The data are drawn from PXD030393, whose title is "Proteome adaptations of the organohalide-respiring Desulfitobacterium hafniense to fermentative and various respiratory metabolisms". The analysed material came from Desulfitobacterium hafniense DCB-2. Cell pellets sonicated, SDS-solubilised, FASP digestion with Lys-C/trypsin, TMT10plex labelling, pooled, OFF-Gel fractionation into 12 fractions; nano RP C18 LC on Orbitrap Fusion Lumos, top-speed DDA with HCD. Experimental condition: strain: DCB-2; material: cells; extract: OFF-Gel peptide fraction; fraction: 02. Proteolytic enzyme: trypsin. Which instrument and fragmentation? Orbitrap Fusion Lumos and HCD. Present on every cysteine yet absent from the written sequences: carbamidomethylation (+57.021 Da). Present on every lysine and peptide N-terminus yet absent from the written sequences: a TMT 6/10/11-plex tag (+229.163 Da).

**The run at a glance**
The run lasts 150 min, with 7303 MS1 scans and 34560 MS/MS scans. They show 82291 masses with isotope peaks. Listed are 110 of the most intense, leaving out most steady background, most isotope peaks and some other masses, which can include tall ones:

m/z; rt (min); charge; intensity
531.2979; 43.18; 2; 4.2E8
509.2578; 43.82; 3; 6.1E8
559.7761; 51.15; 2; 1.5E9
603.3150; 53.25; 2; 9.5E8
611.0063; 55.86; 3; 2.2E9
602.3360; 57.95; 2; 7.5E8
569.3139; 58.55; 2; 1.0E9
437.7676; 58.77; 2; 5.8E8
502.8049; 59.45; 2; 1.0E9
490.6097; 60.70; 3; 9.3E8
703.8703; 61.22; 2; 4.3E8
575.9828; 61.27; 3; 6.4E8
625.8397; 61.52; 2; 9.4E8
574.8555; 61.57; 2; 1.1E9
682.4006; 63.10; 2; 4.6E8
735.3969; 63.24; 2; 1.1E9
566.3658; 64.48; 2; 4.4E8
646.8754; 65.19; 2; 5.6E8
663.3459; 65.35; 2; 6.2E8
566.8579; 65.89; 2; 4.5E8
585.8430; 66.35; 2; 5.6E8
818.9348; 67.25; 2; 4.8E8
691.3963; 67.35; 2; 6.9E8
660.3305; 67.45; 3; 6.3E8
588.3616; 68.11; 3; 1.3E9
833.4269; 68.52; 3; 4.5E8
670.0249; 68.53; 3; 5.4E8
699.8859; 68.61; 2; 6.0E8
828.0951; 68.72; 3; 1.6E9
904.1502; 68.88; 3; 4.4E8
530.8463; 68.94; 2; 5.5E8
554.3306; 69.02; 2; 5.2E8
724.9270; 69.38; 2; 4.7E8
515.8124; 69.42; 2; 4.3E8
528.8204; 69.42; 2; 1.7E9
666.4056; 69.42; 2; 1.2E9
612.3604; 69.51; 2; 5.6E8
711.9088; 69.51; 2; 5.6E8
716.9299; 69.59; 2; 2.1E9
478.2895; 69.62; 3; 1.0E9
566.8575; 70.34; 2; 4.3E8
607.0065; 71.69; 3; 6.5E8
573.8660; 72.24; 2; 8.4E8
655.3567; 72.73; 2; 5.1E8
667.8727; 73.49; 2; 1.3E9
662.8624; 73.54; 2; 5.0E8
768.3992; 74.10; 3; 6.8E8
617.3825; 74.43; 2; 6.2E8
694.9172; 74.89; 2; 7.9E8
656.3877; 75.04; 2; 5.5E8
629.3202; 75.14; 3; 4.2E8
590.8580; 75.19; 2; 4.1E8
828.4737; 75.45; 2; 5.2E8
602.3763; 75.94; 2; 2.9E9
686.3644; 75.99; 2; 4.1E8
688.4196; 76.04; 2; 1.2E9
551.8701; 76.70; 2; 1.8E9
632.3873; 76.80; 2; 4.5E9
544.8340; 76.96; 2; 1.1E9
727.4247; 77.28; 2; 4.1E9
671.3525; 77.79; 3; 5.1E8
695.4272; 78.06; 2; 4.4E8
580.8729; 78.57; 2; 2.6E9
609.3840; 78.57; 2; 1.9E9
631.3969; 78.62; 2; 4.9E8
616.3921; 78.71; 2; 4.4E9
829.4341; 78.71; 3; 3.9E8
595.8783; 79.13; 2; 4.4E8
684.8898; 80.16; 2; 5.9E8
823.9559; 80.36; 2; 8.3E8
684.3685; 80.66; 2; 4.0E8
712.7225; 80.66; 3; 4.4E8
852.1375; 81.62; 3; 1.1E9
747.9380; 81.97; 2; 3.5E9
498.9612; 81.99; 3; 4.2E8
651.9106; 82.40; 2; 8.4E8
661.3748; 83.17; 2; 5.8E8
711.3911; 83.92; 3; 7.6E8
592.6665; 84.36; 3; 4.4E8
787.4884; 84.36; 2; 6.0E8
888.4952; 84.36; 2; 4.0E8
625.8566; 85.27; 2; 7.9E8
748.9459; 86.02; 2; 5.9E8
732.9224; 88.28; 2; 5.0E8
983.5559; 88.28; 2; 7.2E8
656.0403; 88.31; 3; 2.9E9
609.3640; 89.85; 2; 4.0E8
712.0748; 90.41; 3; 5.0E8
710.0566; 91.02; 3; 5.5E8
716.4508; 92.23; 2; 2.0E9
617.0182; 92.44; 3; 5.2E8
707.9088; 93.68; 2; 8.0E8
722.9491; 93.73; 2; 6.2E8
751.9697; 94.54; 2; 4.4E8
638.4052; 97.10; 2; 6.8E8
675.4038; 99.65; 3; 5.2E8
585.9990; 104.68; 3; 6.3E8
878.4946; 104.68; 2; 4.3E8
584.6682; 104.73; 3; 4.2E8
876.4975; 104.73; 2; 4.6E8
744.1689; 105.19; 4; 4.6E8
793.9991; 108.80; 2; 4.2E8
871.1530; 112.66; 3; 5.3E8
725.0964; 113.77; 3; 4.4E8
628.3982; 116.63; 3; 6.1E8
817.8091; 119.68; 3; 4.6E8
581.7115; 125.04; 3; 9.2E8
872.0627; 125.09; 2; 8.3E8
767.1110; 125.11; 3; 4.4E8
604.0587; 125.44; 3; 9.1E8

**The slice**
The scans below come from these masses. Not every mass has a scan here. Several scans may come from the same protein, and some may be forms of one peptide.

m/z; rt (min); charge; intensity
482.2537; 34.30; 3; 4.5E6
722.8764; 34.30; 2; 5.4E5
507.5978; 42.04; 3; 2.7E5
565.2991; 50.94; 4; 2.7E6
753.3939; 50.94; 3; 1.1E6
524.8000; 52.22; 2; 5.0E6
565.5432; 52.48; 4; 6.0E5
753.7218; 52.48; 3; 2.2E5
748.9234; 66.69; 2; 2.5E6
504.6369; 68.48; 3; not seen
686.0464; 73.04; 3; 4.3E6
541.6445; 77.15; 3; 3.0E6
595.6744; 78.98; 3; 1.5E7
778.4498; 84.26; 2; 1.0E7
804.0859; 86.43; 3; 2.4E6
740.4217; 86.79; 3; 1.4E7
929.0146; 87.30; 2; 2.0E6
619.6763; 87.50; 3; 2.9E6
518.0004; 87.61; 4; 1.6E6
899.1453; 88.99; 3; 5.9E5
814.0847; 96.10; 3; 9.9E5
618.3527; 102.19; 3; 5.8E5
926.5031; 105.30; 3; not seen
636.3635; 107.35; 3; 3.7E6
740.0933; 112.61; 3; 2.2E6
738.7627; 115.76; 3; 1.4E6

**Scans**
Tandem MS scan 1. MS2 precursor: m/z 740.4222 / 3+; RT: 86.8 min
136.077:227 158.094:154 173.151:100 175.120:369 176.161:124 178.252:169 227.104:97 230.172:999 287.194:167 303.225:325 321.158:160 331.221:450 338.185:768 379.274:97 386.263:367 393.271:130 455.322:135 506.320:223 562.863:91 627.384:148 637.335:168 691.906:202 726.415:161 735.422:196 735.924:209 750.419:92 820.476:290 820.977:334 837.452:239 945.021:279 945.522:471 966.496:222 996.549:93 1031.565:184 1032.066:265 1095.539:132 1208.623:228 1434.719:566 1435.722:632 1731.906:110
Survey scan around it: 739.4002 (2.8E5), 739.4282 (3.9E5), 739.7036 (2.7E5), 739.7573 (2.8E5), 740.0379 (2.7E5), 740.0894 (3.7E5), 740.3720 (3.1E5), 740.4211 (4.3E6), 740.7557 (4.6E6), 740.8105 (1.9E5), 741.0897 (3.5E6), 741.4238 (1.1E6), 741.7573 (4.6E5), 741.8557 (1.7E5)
Possible identities: {"TPKPELEESLGIEYR": "99%"}
Annotated peaks: 175.12 is y1; 338.19 is y2; 637.34 is y5; 750.42 is y6; 837.45 is y7; 966.50 is y8; 1095.54 is y9; 1208.62 is y10; 1434.72 is y12; 945.02 is y14²⁺; 331.22 is b1; 393.27 is b3²⁺; 506.32 is b5²⁺; 562.86 is b6²⁺; 627.38 is b7²⁺; 691.91 is b8²⁺; 735.42 is b9²⁺; 820.48 is b11²⁺; 158.09 is y1-NH3; 321.16 is y2-NH3; 726.42 is b9-H2O²⁺; 303.23 is a1; 227.10 is internal-PE; 455.32 is internal-PK; 136.08 is imm(Y); 230.17 is intact tag; 735.92 is b9²⁺ M+1; 820.98 is b11²⁺ M+1; 945.52 is y14²⁺ M+1; 1435.72 is y12 M+1

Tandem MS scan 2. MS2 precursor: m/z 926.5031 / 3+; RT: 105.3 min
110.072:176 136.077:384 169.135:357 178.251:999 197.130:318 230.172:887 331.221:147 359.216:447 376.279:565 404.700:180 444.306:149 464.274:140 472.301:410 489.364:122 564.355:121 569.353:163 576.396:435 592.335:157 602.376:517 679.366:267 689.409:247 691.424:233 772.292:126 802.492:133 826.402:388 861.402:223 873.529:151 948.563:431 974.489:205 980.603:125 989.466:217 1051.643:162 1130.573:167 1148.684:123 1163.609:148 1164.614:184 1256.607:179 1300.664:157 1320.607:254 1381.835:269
Possible identities: {"SFQSM(ox)YTTEPVLTVGTVDSLK": "99%"}
Annotated peaks: 376.28 is y1; 489.36 is y2; 576.40 is y3; 691.42 is y4; 948.56 is y7; 1148.68 is y9; 464.27 is b2; 592.34 is b3; 679.37 is b4; 826.40 is b5; 989.47 is b6; 1320.61 is b9; 873.53 is y6-H2O; 1256.61 is b9-CH4SO; 136.08 is imm(Y); 230.17 is intact tag

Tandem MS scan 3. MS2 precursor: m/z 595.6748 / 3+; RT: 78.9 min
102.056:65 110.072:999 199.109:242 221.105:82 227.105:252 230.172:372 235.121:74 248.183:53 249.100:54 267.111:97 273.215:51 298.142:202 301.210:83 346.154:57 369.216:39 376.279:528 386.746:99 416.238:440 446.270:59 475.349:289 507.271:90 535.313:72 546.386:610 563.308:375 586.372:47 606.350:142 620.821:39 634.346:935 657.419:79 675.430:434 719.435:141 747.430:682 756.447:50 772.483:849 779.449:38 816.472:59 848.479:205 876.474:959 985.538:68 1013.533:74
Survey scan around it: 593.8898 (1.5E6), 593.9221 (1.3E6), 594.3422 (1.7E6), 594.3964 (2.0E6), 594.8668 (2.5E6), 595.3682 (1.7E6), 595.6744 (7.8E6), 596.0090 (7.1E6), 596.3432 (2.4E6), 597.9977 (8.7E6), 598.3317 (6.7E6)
Possible identities: {"ADFALEHPEAVK": "99%"}
Annotated peaks: 376.28 is y1; 475.35 is y2; 546.39 is y3; 675.43 is y4; 772.48 is y5; 386.75 is y5²⁺; 301.21 is b1; 416.24 is b2; 563.31 is b3; 634.35 is b4; 747.43 is b5; 876.47 is b6; 1013.53 is b7; 507.27 is b7²⁺; 657.42 is y4-H2O; 446.27 is y6-H2O²⁺; 273.22 is a1; 535.31 is a3; 606.35 is a4; 719.44 is a5; 848.48 is a6; 985.54 is a7; 199.11 is internal-PE-CO; 227.11 is internal-PE; 235.12 is internal-HP; 249.10 is internal-EH-H2O; 267.11 is internal-EH; 298.14 is internal-PEA; 102.06 is imm(E); 110.07 is imm(H); 230.17 is intact tag

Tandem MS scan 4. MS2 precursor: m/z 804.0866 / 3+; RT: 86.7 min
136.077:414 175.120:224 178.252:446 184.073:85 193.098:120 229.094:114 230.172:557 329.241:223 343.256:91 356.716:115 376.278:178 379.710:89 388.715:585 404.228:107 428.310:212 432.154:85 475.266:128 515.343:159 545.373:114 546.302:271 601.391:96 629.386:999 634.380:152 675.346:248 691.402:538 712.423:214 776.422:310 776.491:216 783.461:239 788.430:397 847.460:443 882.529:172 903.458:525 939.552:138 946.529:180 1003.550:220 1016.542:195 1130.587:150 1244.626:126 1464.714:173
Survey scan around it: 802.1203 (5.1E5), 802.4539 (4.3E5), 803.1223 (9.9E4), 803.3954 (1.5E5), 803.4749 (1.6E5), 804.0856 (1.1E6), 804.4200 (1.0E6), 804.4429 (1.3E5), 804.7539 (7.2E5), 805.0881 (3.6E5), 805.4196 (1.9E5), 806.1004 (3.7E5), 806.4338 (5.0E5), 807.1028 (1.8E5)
Possible identities: {"VVSNM(ox)AVGYNNIDIEAATQR": "99%"}
Annotated peaks: 175.12 is y1; 404.23 is y3; 475.27 is y4; 546.30 is y5; 675.35 is y6; 788.43 is y7; 903.46 is y8; 1016.54 is y9; 1130.59 is y10; 1244.63 is y11; 1464.71 is y13; 329.24 is b1; 428.31 is b2; 515.34 is b3; 629.39 is b4; 776.42 is b5; 847.46 is b6; 946.53 is b7; 1003.55 is b8; 712.42 is b5-CH4SO; 783.46 is b6-CH4SO; 882.53 is b7-CH4SO; 939.55 is b8-CH4SO; 601.39 is a4; 229.09 is internal-NN; 136.08 is imm(Y); 230.17 is intact tag

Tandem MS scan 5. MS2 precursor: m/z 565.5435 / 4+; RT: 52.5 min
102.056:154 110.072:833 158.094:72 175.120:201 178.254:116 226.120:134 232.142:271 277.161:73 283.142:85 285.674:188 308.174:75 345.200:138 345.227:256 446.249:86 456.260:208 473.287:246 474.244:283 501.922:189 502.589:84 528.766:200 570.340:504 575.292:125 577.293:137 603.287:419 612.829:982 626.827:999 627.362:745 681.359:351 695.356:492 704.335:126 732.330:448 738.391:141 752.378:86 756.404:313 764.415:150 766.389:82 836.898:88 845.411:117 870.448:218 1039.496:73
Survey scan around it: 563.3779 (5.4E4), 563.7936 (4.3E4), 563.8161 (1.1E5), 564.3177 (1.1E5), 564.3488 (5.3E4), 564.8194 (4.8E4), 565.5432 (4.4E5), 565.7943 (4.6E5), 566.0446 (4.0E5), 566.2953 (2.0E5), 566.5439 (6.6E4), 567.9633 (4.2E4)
Possible identities: {"DEEQ(deam)PARPVHNEGPQIGR": "99%"}
Annotated peaks: 175.12 is y1; 232.14 is y2; 345.23 is y3; 473.29 is y4; 570.34 is y5; 285.67 is y5²⁺; 627.36 is y6; 756.40 is y7; 870.45 is y8; 764.42 is y14²⁺; 345.20 is b1; 474.24 is b2; 603.29 is b3; 732.33 is b4; 528.77 is b7²⁺; 577.29 is b8²⁺; 626.83 is b9²⁺; 695.36 is b10²⁺; 752.38 is b11²⁺; 501.92 is b11³⁺; 845.41 is b13²⁺; 158.09 is y1-NH3; 456.26 is y4-NH3; 277.16 is y5-NH3²⁺; 738.39 is y7-H2O; 1039.50 is b7-NH3; 836.90 is b13-NH3²⁺; 446.25 is a2; 575.29 is a3; 704.34 is a4; 226.12 is internal-PQ; 283.14 is internal-GPQ; 102.06 is imm(E); 110.07 is imm(H)

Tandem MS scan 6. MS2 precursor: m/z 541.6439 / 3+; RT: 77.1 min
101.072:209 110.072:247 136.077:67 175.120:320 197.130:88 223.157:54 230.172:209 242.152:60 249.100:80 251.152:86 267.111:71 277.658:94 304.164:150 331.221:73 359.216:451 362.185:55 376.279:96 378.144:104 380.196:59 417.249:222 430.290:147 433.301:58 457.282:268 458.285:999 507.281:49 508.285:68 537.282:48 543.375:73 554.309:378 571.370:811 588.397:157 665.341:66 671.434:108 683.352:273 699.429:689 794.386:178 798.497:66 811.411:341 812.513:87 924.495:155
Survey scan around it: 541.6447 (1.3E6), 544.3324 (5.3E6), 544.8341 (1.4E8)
Possible identities: {"EVLQIQEHLER": "99%"}
Annotated peaks: 175.12 is y1; 304.16 is y2; 417.25 is y3; 554.31 is y4; 277.66 is y4²⁺; 683.35 is y5; 811.41 is y6; 924.50 is y7; 359.22 is b1; 458.29 is b2; 571.37 is b3; 699.43 is b4; 812.51 is b5; 537.28 is y4-NH3; 665.34 is y5-H2O; 794.39 is y6-NH3; 331.22 is a1; 430.29 is a2; 543.38 is a3; 671.43 is a4; 223.16 is internal-HL-CO; 242.15 is internal-LQ; 249.10 is internal-EH-H2O; 251.15 is internal-HL; 267.11 is internal-EH; 362.19 is internal-EHL-H2O; 380.20 is internal-EHL; 101.07 is imm(Q); 110.07 is imm(H); 230.17 is intact tag

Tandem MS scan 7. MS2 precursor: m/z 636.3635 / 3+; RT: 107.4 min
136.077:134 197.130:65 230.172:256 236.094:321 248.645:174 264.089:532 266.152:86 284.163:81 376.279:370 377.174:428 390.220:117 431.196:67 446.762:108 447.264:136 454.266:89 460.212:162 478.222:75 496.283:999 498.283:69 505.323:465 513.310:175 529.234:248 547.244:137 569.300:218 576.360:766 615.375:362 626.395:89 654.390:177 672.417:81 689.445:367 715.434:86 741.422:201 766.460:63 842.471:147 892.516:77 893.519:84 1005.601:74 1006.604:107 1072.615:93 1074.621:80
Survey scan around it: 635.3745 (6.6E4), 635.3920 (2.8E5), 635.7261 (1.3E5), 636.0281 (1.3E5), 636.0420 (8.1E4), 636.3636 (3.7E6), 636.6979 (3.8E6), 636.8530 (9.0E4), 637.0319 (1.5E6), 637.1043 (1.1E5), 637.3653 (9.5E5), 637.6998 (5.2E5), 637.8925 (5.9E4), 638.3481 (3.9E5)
Possible identities: unknown

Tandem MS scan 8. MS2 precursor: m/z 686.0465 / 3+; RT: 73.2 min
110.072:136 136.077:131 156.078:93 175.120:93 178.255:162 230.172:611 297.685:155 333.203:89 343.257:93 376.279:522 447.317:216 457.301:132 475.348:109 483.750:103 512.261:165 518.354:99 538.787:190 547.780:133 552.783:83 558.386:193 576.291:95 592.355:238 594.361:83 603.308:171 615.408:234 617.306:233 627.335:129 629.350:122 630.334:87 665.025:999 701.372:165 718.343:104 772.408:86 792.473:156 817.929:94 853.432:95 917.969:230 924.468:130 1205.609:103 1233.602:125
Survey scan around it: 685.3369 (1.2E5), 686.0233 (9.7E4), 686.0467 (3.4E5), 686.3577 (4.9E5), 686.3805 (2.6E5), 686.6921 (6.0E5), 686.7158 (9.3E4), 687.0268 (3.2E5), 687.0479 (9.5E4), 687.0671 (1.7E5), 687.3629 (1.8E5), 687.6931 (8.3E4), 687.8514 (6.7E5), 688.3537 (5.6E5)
Possible identities: {"INHAADDGAGLSISEK": "99%"}
Annotated peaks: 376.28 is y1; 592.36 is y3; 792.47 is y5; 343.26 is b1; 457.30 is b2; 594.36 is b3; 297.69 is b3²⁺; 333.20 is b4²⁺; 483.75 is b7²⁺; 512.26 is b8²⁺; 547.78 is b9²⁺; 576.29 is b10²⁺; 110.07 is imm(H); 230.17 is intact tag

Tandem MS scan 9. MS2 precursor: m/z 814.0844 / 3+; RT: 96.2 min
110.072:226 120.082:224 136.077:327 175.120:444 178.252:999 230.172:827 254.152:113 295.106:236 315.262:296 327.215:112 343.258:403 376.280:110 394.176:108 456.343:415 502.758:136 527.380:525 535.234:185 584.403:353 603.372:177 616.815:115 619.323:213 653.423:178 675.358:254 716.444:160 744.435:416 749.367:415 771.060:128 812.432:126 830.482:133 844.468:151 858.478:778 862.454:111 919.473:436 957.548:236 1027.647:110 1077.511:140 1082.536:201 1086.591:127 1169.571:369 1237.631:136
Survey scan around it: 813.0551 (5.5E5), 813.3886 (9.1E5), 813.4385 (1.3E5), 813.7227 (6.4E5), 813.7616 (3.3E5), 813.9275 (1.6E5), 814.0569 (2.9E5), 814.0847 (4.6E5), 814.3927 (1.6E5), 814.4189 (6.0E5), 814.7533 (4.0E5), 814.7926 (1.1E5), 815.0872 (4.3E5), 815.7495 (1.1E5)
Possible identities: {"IIAGCNVENASYGLTICAER": "99%"}
Annotated peaks: 175.12 is y1; 535.23 is y4; 749.37 is y6; 862.45 is y7; 919.47 is y8; 1082.54 is y9; 1169.57 is y10; 343.26 is b1; 456.34 is b2; 527.38 is b3; 584.40 is b4; 744.44 is b5; 858.48 is b6; 957.55 is b7; 1086.59 is b8; 315.26 is a1; 716.44 is a5; 830.48 is a6; 136.08 is imm(Y); 230.17 is intact tag

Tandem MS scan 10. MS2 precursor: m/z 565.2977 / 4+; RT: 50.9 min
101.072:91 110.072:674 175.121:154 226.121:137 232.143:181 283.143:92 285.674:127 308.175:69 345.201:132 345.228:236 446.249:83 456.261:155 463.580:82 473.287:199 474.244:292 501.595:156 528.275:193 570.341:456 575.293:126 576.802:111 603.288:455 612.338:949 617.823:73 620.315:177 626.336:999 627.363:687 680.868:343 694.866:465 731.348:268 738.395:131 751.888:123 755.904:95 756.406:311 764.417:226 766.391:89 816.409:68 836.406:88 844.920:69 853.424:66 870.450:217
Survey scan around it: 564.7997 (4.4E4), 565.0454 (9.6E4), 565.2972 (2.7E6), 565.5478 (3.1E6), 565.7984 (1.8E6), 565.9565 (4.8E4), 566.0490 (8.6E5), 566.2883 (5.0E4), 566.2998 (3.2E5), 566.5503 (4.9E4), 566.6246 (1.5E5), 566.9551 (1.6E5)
Against scan 5, this peptide measures about 0.98 Da lighter. The peaks in common include scan 5's y3, y4, y5, y5²⁺, y6, y7, y8 and y14²⁺. Moved by the same mass, divided by the ion's charge: that scan's b4 to 731.35, b7²⁺ to 528.28, b8²⁺ to 576.80, b9²⁺ to 626.34, b10²⁺ to 694.87.
Possible identities: {"DEEQPARPVHNEGPQIGR": "99%"}
Annotated peaks: 175.12 is y1; 232.14 is y2; 345.23 is y3; 473.29 is y4; 570.34 is y5; 285.67 is y5²⁺; 627.36 is y6; 756.41 is y7; 870.45 is y8; 764.42 is y14²⁺; 345.20 is b1; 474.24 is b2; 603.29 is b3; 731.35 is b4; 528.28 is b7²⁺; 576.80 is b8²⁺; 626.34 is b9²⁺; 694.87 is b10²⁺; 463.58 is b10³⁺; 751.89 is b11²⁺; 501.60 is b11³⁺; 816.41 is b12²⁺; 844.92 is b13²⁺; 456.26 is y4-NH3; 738.40 is y7-H2O; 853.42 is y8-NH3; 755.90 is y14-NH3²⁺; 617.82 is b9-NH3²⁺; 836.41 is b13-NH3²⁺; 446.25 is a2; 575.29 is a3; 226.12 is internal-QP; 283.14 is internal-GPQ; 101.07 is imm(Q); 110.07 is imm(H)

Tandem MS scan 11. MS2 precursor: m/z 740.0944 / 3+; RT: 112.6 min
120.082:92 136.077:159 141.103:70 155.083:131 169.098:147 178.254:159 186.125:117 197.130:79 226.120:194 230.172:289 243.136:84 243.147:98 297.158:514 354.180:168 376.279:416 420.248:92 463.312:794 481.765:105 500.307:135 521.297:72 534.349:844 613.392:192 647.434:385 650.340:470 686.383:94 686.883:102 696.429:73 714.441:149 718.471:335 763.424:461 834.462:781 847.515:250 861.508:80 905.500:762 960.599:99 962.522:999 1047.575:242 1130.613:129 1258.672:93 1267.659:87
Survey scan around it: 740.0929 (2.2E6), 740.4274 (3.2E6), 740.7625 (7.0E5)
Possible identities: {"W(kyn)TEIAAGPAQLEALASK": "90%"}
Annotated peaks: 376.28 is y1; 463.31 is y2; 534.35 is y3; 647.43 is y4; 718.47 is y5; 847.52 is y6; 960.60 is y7; 420.25 is b1; 521.30 is b2; 650.34 is b3; 763.42 is b4; 834.46 is b5; 905.50 is b6; 962.52 is b7; 1130.61 is b9; 1258.67 is b10; 141.10 is internal-PA-CO; 155.08 is internal-GP; 169.10 is internal-PA; 226.12 is internal-AGP; 243.14 is internal-EI; 297.16 is internal-PAQ; 354.18 is internal-GPAQ; 230.17 is intact tag

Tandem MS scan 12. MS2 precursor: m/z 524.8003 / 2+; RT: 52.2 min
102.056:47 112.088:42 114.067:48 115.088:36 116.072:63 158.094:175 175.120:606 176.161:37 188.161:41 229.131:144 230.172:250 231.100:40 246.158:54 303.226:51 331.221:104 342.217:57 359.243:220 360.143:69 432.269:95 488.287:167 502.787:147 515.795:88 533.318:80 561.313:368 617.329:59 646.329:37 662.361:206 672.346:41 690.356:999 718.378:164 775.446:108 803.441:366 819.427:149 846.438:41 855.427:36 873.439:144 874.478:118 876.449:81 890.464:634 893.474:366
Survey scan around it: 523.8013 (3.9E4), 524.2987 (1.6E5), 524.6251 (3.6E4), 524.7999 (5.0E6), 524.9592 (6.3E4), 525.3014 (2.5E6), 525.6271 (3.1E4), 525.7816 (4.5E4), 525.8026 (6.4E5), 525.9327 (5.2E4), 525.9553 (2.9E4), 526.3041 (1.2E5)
Possible identities: {"TTEELAR": "99%"}
Annotated peaks: 175.12 is y1; 246.16 is y2; 359.24 is y3; 488.29 is y4; 617.33 is y5; 718.38 is y6; 331.22 is b1; 432.27 is b2; 561.31 is b3; 690.36 is b4; 803.44 is b5; 874.48 is b6; 158.09 is y1-NH3; 229.13 is y2-NH3; 342.22 is y3-NH3; 672.35 is b4-H2O; 303.23 is a1; 533.32 is a3; 662.36 is a4; 775.45 is a5; 515.80 is p-H2O²⁺; 231.10 is internal-TE; 360.14 is internal-TEE; 102.06 is imm(E); 112.09 is imm(R-NH3); 230.17 is intact tag

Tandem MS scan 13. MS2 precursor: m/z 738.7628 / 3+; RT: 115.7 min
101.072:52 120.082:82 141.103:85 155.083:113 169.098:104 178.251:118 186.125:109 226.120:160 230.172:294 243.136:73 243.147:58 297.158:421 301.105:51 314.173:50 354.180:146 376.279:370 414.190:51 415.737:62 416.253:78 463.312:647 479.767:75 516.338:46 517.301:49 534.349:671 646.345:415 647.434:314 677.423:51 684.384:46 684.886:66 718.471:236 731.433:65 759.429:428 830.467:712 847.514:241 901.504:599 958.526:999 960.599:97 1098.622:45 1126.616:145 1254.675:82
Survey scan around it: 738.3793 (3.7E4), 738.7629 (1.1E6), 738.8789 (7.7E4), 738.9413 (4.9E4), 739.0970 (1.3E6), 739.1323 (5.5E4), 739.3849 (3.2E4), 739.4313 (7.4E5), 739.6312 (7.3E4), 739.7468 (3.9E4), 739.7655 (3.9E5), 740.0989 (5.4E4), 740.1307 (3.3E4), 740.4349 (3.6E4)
Against scan 11, this peptide measures about 3.99 Da lighter. The peaks in common include that scan's y1, y2, y3, y4, y5, y6 and y7. Moved by the same mass: scan 11's b1 to 416.25, b2 to 517.30, b3 to 646.35, b4 to 759.43, b5 to 830.47.
Possible identities: {"WTEIAAGPAQLEALASK": "99%"}
Annotated peaks: 376.28 is y1; 463.31 is y2; 534.35 is y3; 647.43 is y4; 718.47 is y5; 847.51 is y6; 960.60 is y7; 416.25 is b1; 517.30 is b2; 646.35 is b3; 759.43 is b4; 830.47 is b5; 901.50 is b6; 958.53 is b7; 1126.62 is b9; 1254.68 is b10; 516.34 is y3-H2O; 731.43 is a4; 1098.62 is a9; 141.10 is internal-PA-CO; 155.08 is internal-GP; 169.10 is internal-PA; 226.12 is internal-AGP; 243.14 is internal-EI; 297.16 is internal-PAQ; 314.17 is internal-EIA; 354.18 is internal-GPAQ; 101.07 is imm(Q); 230.17 is intact tag

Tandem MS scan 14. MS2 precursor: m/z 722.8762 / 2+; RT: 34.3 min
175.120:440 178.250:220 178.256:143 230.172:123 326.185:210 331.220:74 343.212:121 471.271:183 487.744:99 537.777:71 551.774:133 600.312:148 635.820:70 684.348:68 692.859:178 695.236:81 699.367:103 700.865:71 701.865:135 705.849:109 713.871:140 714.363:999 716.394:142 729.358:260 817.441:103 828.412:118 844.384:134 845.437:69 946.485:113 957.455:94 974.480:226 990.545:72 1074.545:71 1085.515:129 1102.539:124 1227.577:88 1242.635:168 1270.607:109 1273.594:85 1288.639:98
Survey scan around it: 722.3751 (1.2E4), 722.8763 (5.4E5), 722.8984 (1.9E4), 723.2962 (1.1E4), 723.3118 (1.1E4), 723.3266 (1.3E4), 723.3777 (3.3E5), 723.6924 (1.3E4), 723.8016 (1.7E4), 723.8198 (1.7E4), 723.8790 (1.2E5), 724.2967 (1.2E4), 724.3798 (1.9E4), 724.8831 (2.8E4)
Possible identities: {"TNRDEEQPAR": "99%"}
Annotated peaks: 175.12 is y1; 343.21 is y3; 471.27 is y4; 600.31 is y5; 729.36 is y6; 844.38 is y7; 331.22 is b1; 716.39 is b4; 845.44 is b5; 974.48 is b6; 487.74 is b6²⁺; 1102.54 is b7; 551.77 is b7²⁺; 635.82 is b9²⁺; 326.19 is y3-NH3; 699.37 is b4-NH3; 828.41 is b5-NH3; 957.46 is b6-NH3; 1085.52 is b7-NH3; 817.44 is a5; 946.49 is a6; 1074.55 is a7; 713.87 is p-H2O²⁺; 714.36 is p-NH3²⁺; 230.17 is intact tag

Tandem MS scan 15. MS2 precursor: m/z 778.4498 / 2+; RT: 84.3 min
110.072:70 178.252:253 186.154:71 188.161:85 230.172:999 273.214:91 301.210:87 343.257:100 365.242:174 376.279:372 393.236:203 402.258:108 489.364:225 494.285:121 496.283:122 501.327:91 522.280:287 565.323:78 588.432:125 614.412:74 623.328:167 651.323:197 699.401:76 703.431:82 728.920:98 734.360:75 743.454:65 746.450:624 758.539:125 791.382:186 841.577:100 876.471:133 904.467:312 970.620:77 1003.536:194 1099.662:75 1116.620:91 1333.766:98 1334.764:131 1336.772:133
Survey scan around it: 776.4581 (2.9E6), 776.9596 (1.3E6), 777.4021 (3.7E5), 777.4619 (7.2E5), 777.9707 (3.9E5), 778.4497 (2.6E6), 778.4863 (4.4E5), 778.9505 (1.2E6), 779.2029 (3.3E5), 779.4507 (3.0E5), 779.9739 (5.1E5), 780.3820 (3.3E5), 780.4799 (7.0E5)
Possible identities: {"YEEM(ox)GLVIK": "99%"}
Annotated peaks: 376.28 is y1; 489.36 is y2; 588.43 is y3; 758.54 is y5; 393.24 is b1; 522.28 is b2; 651.32 is b3; 841.58 is y6-CH4SO; 970.62 is y7-CH4SO; 1099.66 is y8-CH4SO; 734.36 is b4-CH4SO; 791.38 is b5-CH4SO; 904.47 is b6-CH4SO; 1003.54 is b7-CH4SO; 1116.62 is b8-CH4SO; 365.24 is a1; 494.29 is a2; 623.33 is a3; 746.45 is p-CH4SO²⁺; 230.17 is intact tag

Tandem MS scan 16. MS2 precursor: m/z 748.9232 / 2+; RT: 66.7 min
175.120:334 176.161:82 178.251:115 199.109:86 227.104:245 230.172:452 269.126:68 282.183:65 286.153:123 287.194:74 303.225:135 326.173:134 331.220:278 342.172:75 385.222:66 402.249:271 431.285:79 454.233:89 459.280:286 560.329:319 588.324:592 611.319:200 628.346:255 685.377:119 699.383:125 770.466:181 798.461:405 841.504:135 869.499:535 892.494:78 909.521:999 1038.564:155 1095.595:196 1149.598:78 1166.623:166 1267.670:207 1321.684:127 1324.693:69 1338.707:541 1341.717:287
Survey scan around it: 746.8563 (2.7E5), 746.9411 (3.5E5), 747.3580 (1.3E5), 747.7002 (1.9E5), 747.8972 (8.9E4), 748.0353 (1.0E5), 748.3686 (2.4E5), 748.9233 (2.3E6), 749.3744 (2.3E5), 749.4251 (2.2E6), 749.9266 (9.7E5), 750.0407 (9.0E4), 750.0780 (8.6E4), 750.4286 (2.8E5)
Possible identities: {"TQEPLAPEVQR": "99%"}
Annotated peaks: 175.12 is y1; 402.25 is y3; 628.35 is y5; 699.38 is y6; 909.52 is y8; 1038.56 is y9; 1166.62 is y10; 331.22 is b1; 459.28 is b2; 588.32 is b3; 685.38 is b4; 798.46 is b5; 869.50 is b6; 1095.60 is b8; 286.15 is y2-NH3; 385.22 is y3-NH3; 611.32 is y5-NH3; 892.49 is y8-NH3; 1149.60 is y10-NH3; 303.23 is a1; 431.29 is a2; 560.33 is a3; 770.47 is a5; 841.50 is a6; 199.11 is internal-EP-CO; 227.10 is internal-EP; 282.18 is internal-PLA; 326.17 is internal-PEV; 454.23 is internal-PEVQ; 230.17 is intact tag

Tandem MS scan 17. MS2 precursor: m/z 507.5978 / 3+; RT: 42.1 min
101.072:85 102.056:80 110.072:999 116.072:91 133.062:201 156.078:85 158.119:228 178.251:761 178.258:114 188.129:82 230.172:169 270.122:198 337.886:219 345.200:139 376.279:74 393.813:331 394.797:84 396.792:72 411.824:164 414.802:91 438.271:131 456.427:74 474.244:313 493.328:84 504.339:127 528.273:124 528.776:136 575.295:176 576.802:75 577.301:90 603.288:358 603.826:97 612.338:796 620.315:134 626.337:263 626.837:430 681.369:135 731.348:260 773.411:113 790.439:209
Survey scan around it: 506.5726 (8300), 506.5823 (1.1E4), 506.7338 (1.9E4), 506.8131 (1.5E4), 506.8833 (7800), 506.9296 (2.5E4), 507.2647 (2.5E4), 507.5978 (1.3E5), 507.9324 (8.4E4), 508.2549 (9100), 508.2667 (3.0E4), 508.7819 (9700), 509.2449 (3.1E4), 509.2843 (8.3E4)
Compared with scan 10, this peptide measures about 737.39 Da lighter. Recurring here: scan 10's b1, b2, b3, b4, b7²⁺, b8²⁺ and b9²⁺. Shifted by that mass: scan 10's y8 to 133.06 (y1 here).
Possible identities: {"DEEQPARPVHN": "99%"}
Annotated peaks: 133.06 is y1; 270.12 is y2; 790.44 is y7; 345.20 is b1; 474.24 is b2; 603.29 is b3; 731.35 is b4; 528.27 is b7²⁺; 576.80 is b8²⁺; 626.34 is b9²⁺; 773.41 is y7-NH3; 575.30 is a3; 101.07 is imm(Q); 102.06 is imm(E); 110.07 is imm(H); 230.17 is intact tag; 528.78 is b7²⁺ M+1; 577.30 is b8²⁺ M+1

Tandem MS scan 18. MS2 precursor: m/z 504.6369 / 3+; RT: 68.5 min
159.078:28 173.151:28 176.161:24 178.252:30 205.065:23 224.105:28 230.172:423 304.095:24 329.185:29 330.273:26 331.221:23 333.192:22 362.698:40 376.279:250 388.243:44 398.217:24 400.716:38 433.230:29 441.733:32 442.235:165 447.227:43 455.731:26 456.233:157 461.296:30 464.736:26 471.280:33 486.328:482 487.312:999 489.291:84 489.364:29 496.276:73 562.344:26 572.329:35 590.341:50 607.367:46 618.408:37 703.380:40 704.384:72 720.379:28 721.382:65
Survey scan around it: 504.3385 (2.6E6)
Possible identities: {"EHVEAVELK": "90%"}
Annotated peaks: 376.28 is y1; 489.36 is y2; 618.41 is y3; 496.28 is b2; 362.70 is b4²⁺; 398.22 is b5²⁺; 331.22 is a1; 230.17 is intact tag

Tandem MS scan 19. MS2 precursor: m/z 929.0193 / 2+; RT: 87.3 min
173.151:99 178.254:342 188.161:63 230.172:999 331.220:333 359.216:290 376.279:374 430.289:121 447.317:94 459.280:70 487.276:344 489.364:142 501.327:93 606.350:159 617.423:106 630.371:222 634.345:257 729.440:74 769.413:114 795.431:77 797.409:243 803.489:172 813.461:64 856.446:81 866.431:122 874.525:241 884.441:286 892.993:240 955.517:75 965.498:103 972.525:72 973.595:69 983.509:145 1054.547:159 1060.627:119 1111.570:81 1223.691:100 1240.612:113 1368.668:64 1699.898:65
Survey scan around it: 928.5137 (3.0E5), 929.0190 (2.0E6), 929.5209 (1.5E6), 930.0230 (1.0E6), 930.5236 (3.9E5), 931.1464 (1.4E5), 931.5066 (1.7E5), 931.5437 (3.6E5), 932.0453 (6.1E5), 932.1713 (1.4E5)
Possible identities: {"EQFYSVAGEQLK": "99%"}
Annotated peaks: 376.28 is y1; 489.36 is y2; 617.42 is y3; 803.49 is y5; 874.53 is y6; 973.60 is y7; 1060.63 is y8; 1223.69 is y9; 359.22 is b1; 487.28 is b2; 634.35 is b3; 797.41 is b4; 884.44 is b5; 983.51 is b6; 1054.55 is b7; 1111.57 is b8; 1240.61 is b9; 1368.67 is b10; 729.44 is y4-NH3; 866.43 is b5-H2O; 965.50 is b6-H2O; 331.22 is a1; 459.28 is a2; 606.35 is a3; 769.41 is a4; 856.45 is a5; 955.52 is a6; 230.17 is intact tag

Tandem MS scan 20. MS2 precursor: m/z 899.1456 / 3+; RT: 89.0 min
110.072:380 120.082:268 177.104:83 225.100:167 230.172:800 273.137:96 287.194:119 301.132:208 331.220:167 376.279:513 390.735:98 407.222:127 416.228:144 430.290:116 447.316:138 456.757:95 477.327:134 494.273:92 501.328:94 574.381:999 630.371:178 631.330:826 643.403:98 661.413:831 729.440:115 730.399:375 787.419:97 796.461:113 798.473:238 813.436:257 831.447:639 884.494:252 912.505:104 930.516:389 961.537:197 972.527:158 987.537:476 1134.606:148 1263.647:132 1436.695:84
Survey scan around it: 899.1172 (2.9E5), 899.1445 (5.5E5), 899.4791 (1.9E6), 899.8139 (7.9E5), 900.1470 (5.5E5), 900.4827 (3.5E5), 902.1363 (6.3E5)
Possible identities: {"GAGTDVTVGFEGDSLVYHSPTK": "99%"}
Annotated peaks: 376.28 is y1; 477.33 is y2; 574.38 is y3; 661.41 is y4; 798.47 is y5; 961.54 is y6; 287.19 is b1; 631.33 is b5; 730.40 is b6; 831.45 is b7; 930.52 is b8; 987.54 is b9; 1134.61 is b10; 1263.65 is b11; 643.40 is y4-H2O; 390.74 is y5-H2O²⁺; 813.44 is b7-H2O; 912.51 is b8-H2O; 225.10 is internal-HS; 273.14 is internal-YH-CO; 301.13 is internal-YH; 110.07 is imm(H); 120.08 is imm(F); 230.17 is intact tag

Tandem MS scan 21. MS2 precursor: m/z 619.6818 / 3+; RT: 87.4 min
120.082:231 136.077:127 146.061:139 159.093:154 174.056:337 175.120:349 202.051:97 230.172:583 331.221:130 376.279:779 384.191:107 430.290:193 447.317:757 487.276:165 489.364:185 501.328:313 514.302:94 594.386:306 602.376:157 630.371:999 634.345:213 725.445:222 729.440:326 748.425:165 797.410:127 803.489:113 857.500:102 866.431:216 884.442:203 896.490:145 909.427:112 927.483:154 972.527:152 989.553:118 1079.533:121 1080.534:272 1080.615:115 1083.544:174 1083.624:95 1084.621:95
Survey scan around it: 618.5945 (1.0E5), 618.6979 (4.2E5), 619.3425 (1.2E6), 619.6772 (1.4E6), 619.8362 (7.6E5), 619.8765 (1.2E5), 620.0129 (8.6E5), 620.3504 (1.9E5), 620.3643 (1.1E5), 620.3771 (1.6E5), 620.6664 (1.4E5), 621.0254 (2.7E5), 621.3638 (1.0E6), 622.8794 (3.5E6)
Same neutral mass as scan 19, at another charge and at about the same time. The peaks in common include scan 19's b2, b3, b4, b5, y1, y2 and y5.
Possible identities: {"EQFYSVAGEQLK": "99%"}
Annotated peaks: 376.28 is y1; 489.36 is y2; 803.49 is y5; 487.28 is b2; 634.35 is b3; 797.41 is b4; 884.44 is b5; 729.44 is y4-NH3; 857.50 is y6-NH3; 866.43 is b5-H2O; 331.22 is a1; 120.08 is imm(F); 136.08 is imm(Y); 230.17 is intact tag

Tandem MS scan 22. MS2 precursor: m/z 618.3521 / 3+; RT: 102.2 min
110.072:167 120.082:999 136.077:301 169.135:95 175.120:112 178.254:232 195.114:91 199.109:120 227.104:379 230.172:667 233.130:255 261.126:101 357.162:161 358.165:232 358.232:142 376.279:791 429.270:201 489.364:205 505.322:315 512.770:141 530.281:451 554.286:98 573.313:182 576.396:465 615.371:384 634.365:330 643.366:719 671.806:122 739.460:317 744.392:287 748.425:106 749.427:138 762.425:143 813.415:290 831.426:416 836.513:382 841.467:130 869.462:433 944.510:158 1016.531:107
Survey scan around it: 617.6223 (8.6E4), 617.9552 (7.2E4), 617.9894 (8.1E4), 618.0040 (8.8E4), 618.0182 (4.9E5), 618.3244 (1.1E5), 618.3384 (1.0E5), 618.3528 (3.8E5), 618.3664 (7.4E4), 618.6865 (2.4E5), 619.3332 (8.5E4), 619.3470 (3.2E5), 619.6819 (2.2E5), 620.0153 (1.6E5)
Possible identities: {"EGGGIPEFPYSLK selected as M+1": "99%"}
Annotated peaks: 376.28 is y1; 489.36 is y2; 576.40 is y3; 739.46 is y4; 836.51 is y5; 530.28 is b4; 643.37 is b5; 869.46 is b7; 1016.53 is b8; 615.37 is a5; 841.47 is a7; 199.11 is internal-PE-CO; 227.10 is internal-PE; 233.13 is internal-PY-CO; 261.13 is internal-PY; 120.08 is imm(F); 136.08 is imm(Y); 230.17 is intact tag

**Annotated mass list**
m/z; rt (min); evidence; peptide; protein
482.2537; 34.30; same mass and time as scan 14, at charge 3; TNRDEEQPAR; secA
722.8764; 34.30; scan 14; TNRDEEQPAR; secA
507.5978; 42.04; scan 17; DEEQPARPVHN; secA
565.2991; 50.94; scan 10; DEEQPARPVHNEGPQIGR; secA
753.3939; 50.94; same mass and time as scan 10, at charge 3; DEEQPARPVHNEGPQIGR; secA
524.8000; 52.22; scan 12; TTEELAR; FAD-dependent pyridine nucleotide-disulphide oxidoreductase (B8FX60)
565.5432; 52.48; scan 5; DEEQ(deam)PARPVHNEGPQIGR; secA
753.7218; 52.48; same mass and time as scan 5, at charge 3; DEEQ(deam)PARPVHNEGPQIGR; secA
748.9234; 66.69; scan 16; TQEPLAPEVQR; FAD-dependent pyridine nucleotide-disulphide oxidoreductase (B8FX60)
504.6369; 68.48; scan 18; EHVEAVELK; FAD-dependent pyridine nucleotide-disulphide oxidoreductase (B8FX60)
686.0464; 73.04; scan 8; INHAADDGAGLSISEK; Flagellin (B8FTT3)
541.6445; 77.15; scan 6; EVLQIQEHLER; Flagellin (B8FTT3)
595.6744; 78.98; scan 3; ADFALEHPEAVK; Aliphatic sulfonates family ABC transporter, periplsmic ligand-binding protein (B8FQX1)
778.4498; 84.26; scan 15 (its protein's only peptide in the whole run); YEEM(ox)GLVIK; Arsenical-resistance protein (B8G155) (rests on one peptide)
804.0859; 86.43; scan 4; VVSNM(ox)AVGYNNIDIEAATQR; Glyoxylate/hydroxypyruvate reductase B (B8FXC5)
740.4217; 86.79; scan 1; TPKPELEESLGIEYR; Glyoxylate/hydroxypyruvate reductase B (B8FXC5)
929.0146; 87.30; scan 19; EQFYSVAGEQLK; Aliphatic sulfonates family ABC transporter, periplsmic ligand-binding protein (B8FQX1)
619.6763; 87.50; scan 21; EQFYSVAGEQLK; Aliphatic sulfonates family ABC transporter, periplsmic ligand-binding protein (B8FQX1)
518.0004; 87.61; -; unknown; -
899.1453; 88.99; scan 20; GAGTDVTVGFEGDSLVYHSPTK; Flagellin (B8FTT3)
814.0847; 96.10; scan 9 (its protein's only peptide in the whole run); IIAGCNVENASYGLTICAER; Cytidine deaminase (B8FUL1) (rests on one peptide)
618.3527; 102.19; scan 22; EGGGIPEFPYSLK selected as M+1; Flagellin (B8FTT3)
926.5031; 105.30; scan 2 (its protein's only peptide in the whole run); SFQSM(ox)YTTEPVLTVGTVDSLK; Transcriptional regulator, LysR family (B8FQH9) (rests on one peptide)
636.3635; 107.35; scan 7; unknown; -
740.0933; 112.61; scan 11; W(kyn)TEIAAGPAQLEALASK; Aliphatic sulfonates family ABC transporter, periplsmic ligand-binding protein (B8FQX1)
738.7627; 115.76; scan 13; WTEIAAGPAQLEALASK; Aliphatic sulfonates family ABC transporter, periplsmic ligand-binding protein (B8FQX1)

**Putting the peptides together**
- Scans 1 and 4: 2 peptides of Glyoxylate/hydroxypyruvate reductase B (Dhaf_2820, B8FXC5). These scans cover residues 77-96 and 185-199 of its 334 residues.
- Scans 3, 11, 13, 19 and 21: 3 peptides of Aliphatic sulfonates family ABC transporter, periplsmic ligand-binding protein (Dhaf_3641, B8FQX1). These scans cover residues 78-94, 235-246 and 264-275 of its 333 residues.
- Scans 5, 10, 14 and 17: 3 peptides of Protein translocase subunit SecA (secA, Q24MT3). These scans cover residues 794-814 of its 834 residues.
- Scans 6, 8, 20 and 22: 4 peptides of Flagellin (Dhaf_4167, B8FTT3). These scans cover residues 36-51, 114-124, 206-227 and 579-591 of its 984 residues.
- Scans 12, 16 and 18: 3 peptides of FAD-dependent pyridine nucleotide-disulphide oxidoreductase (Dhaf_0883, B8FX60). These scans cover residues 61-67, 213-221 and 399-409 of its 422 residues.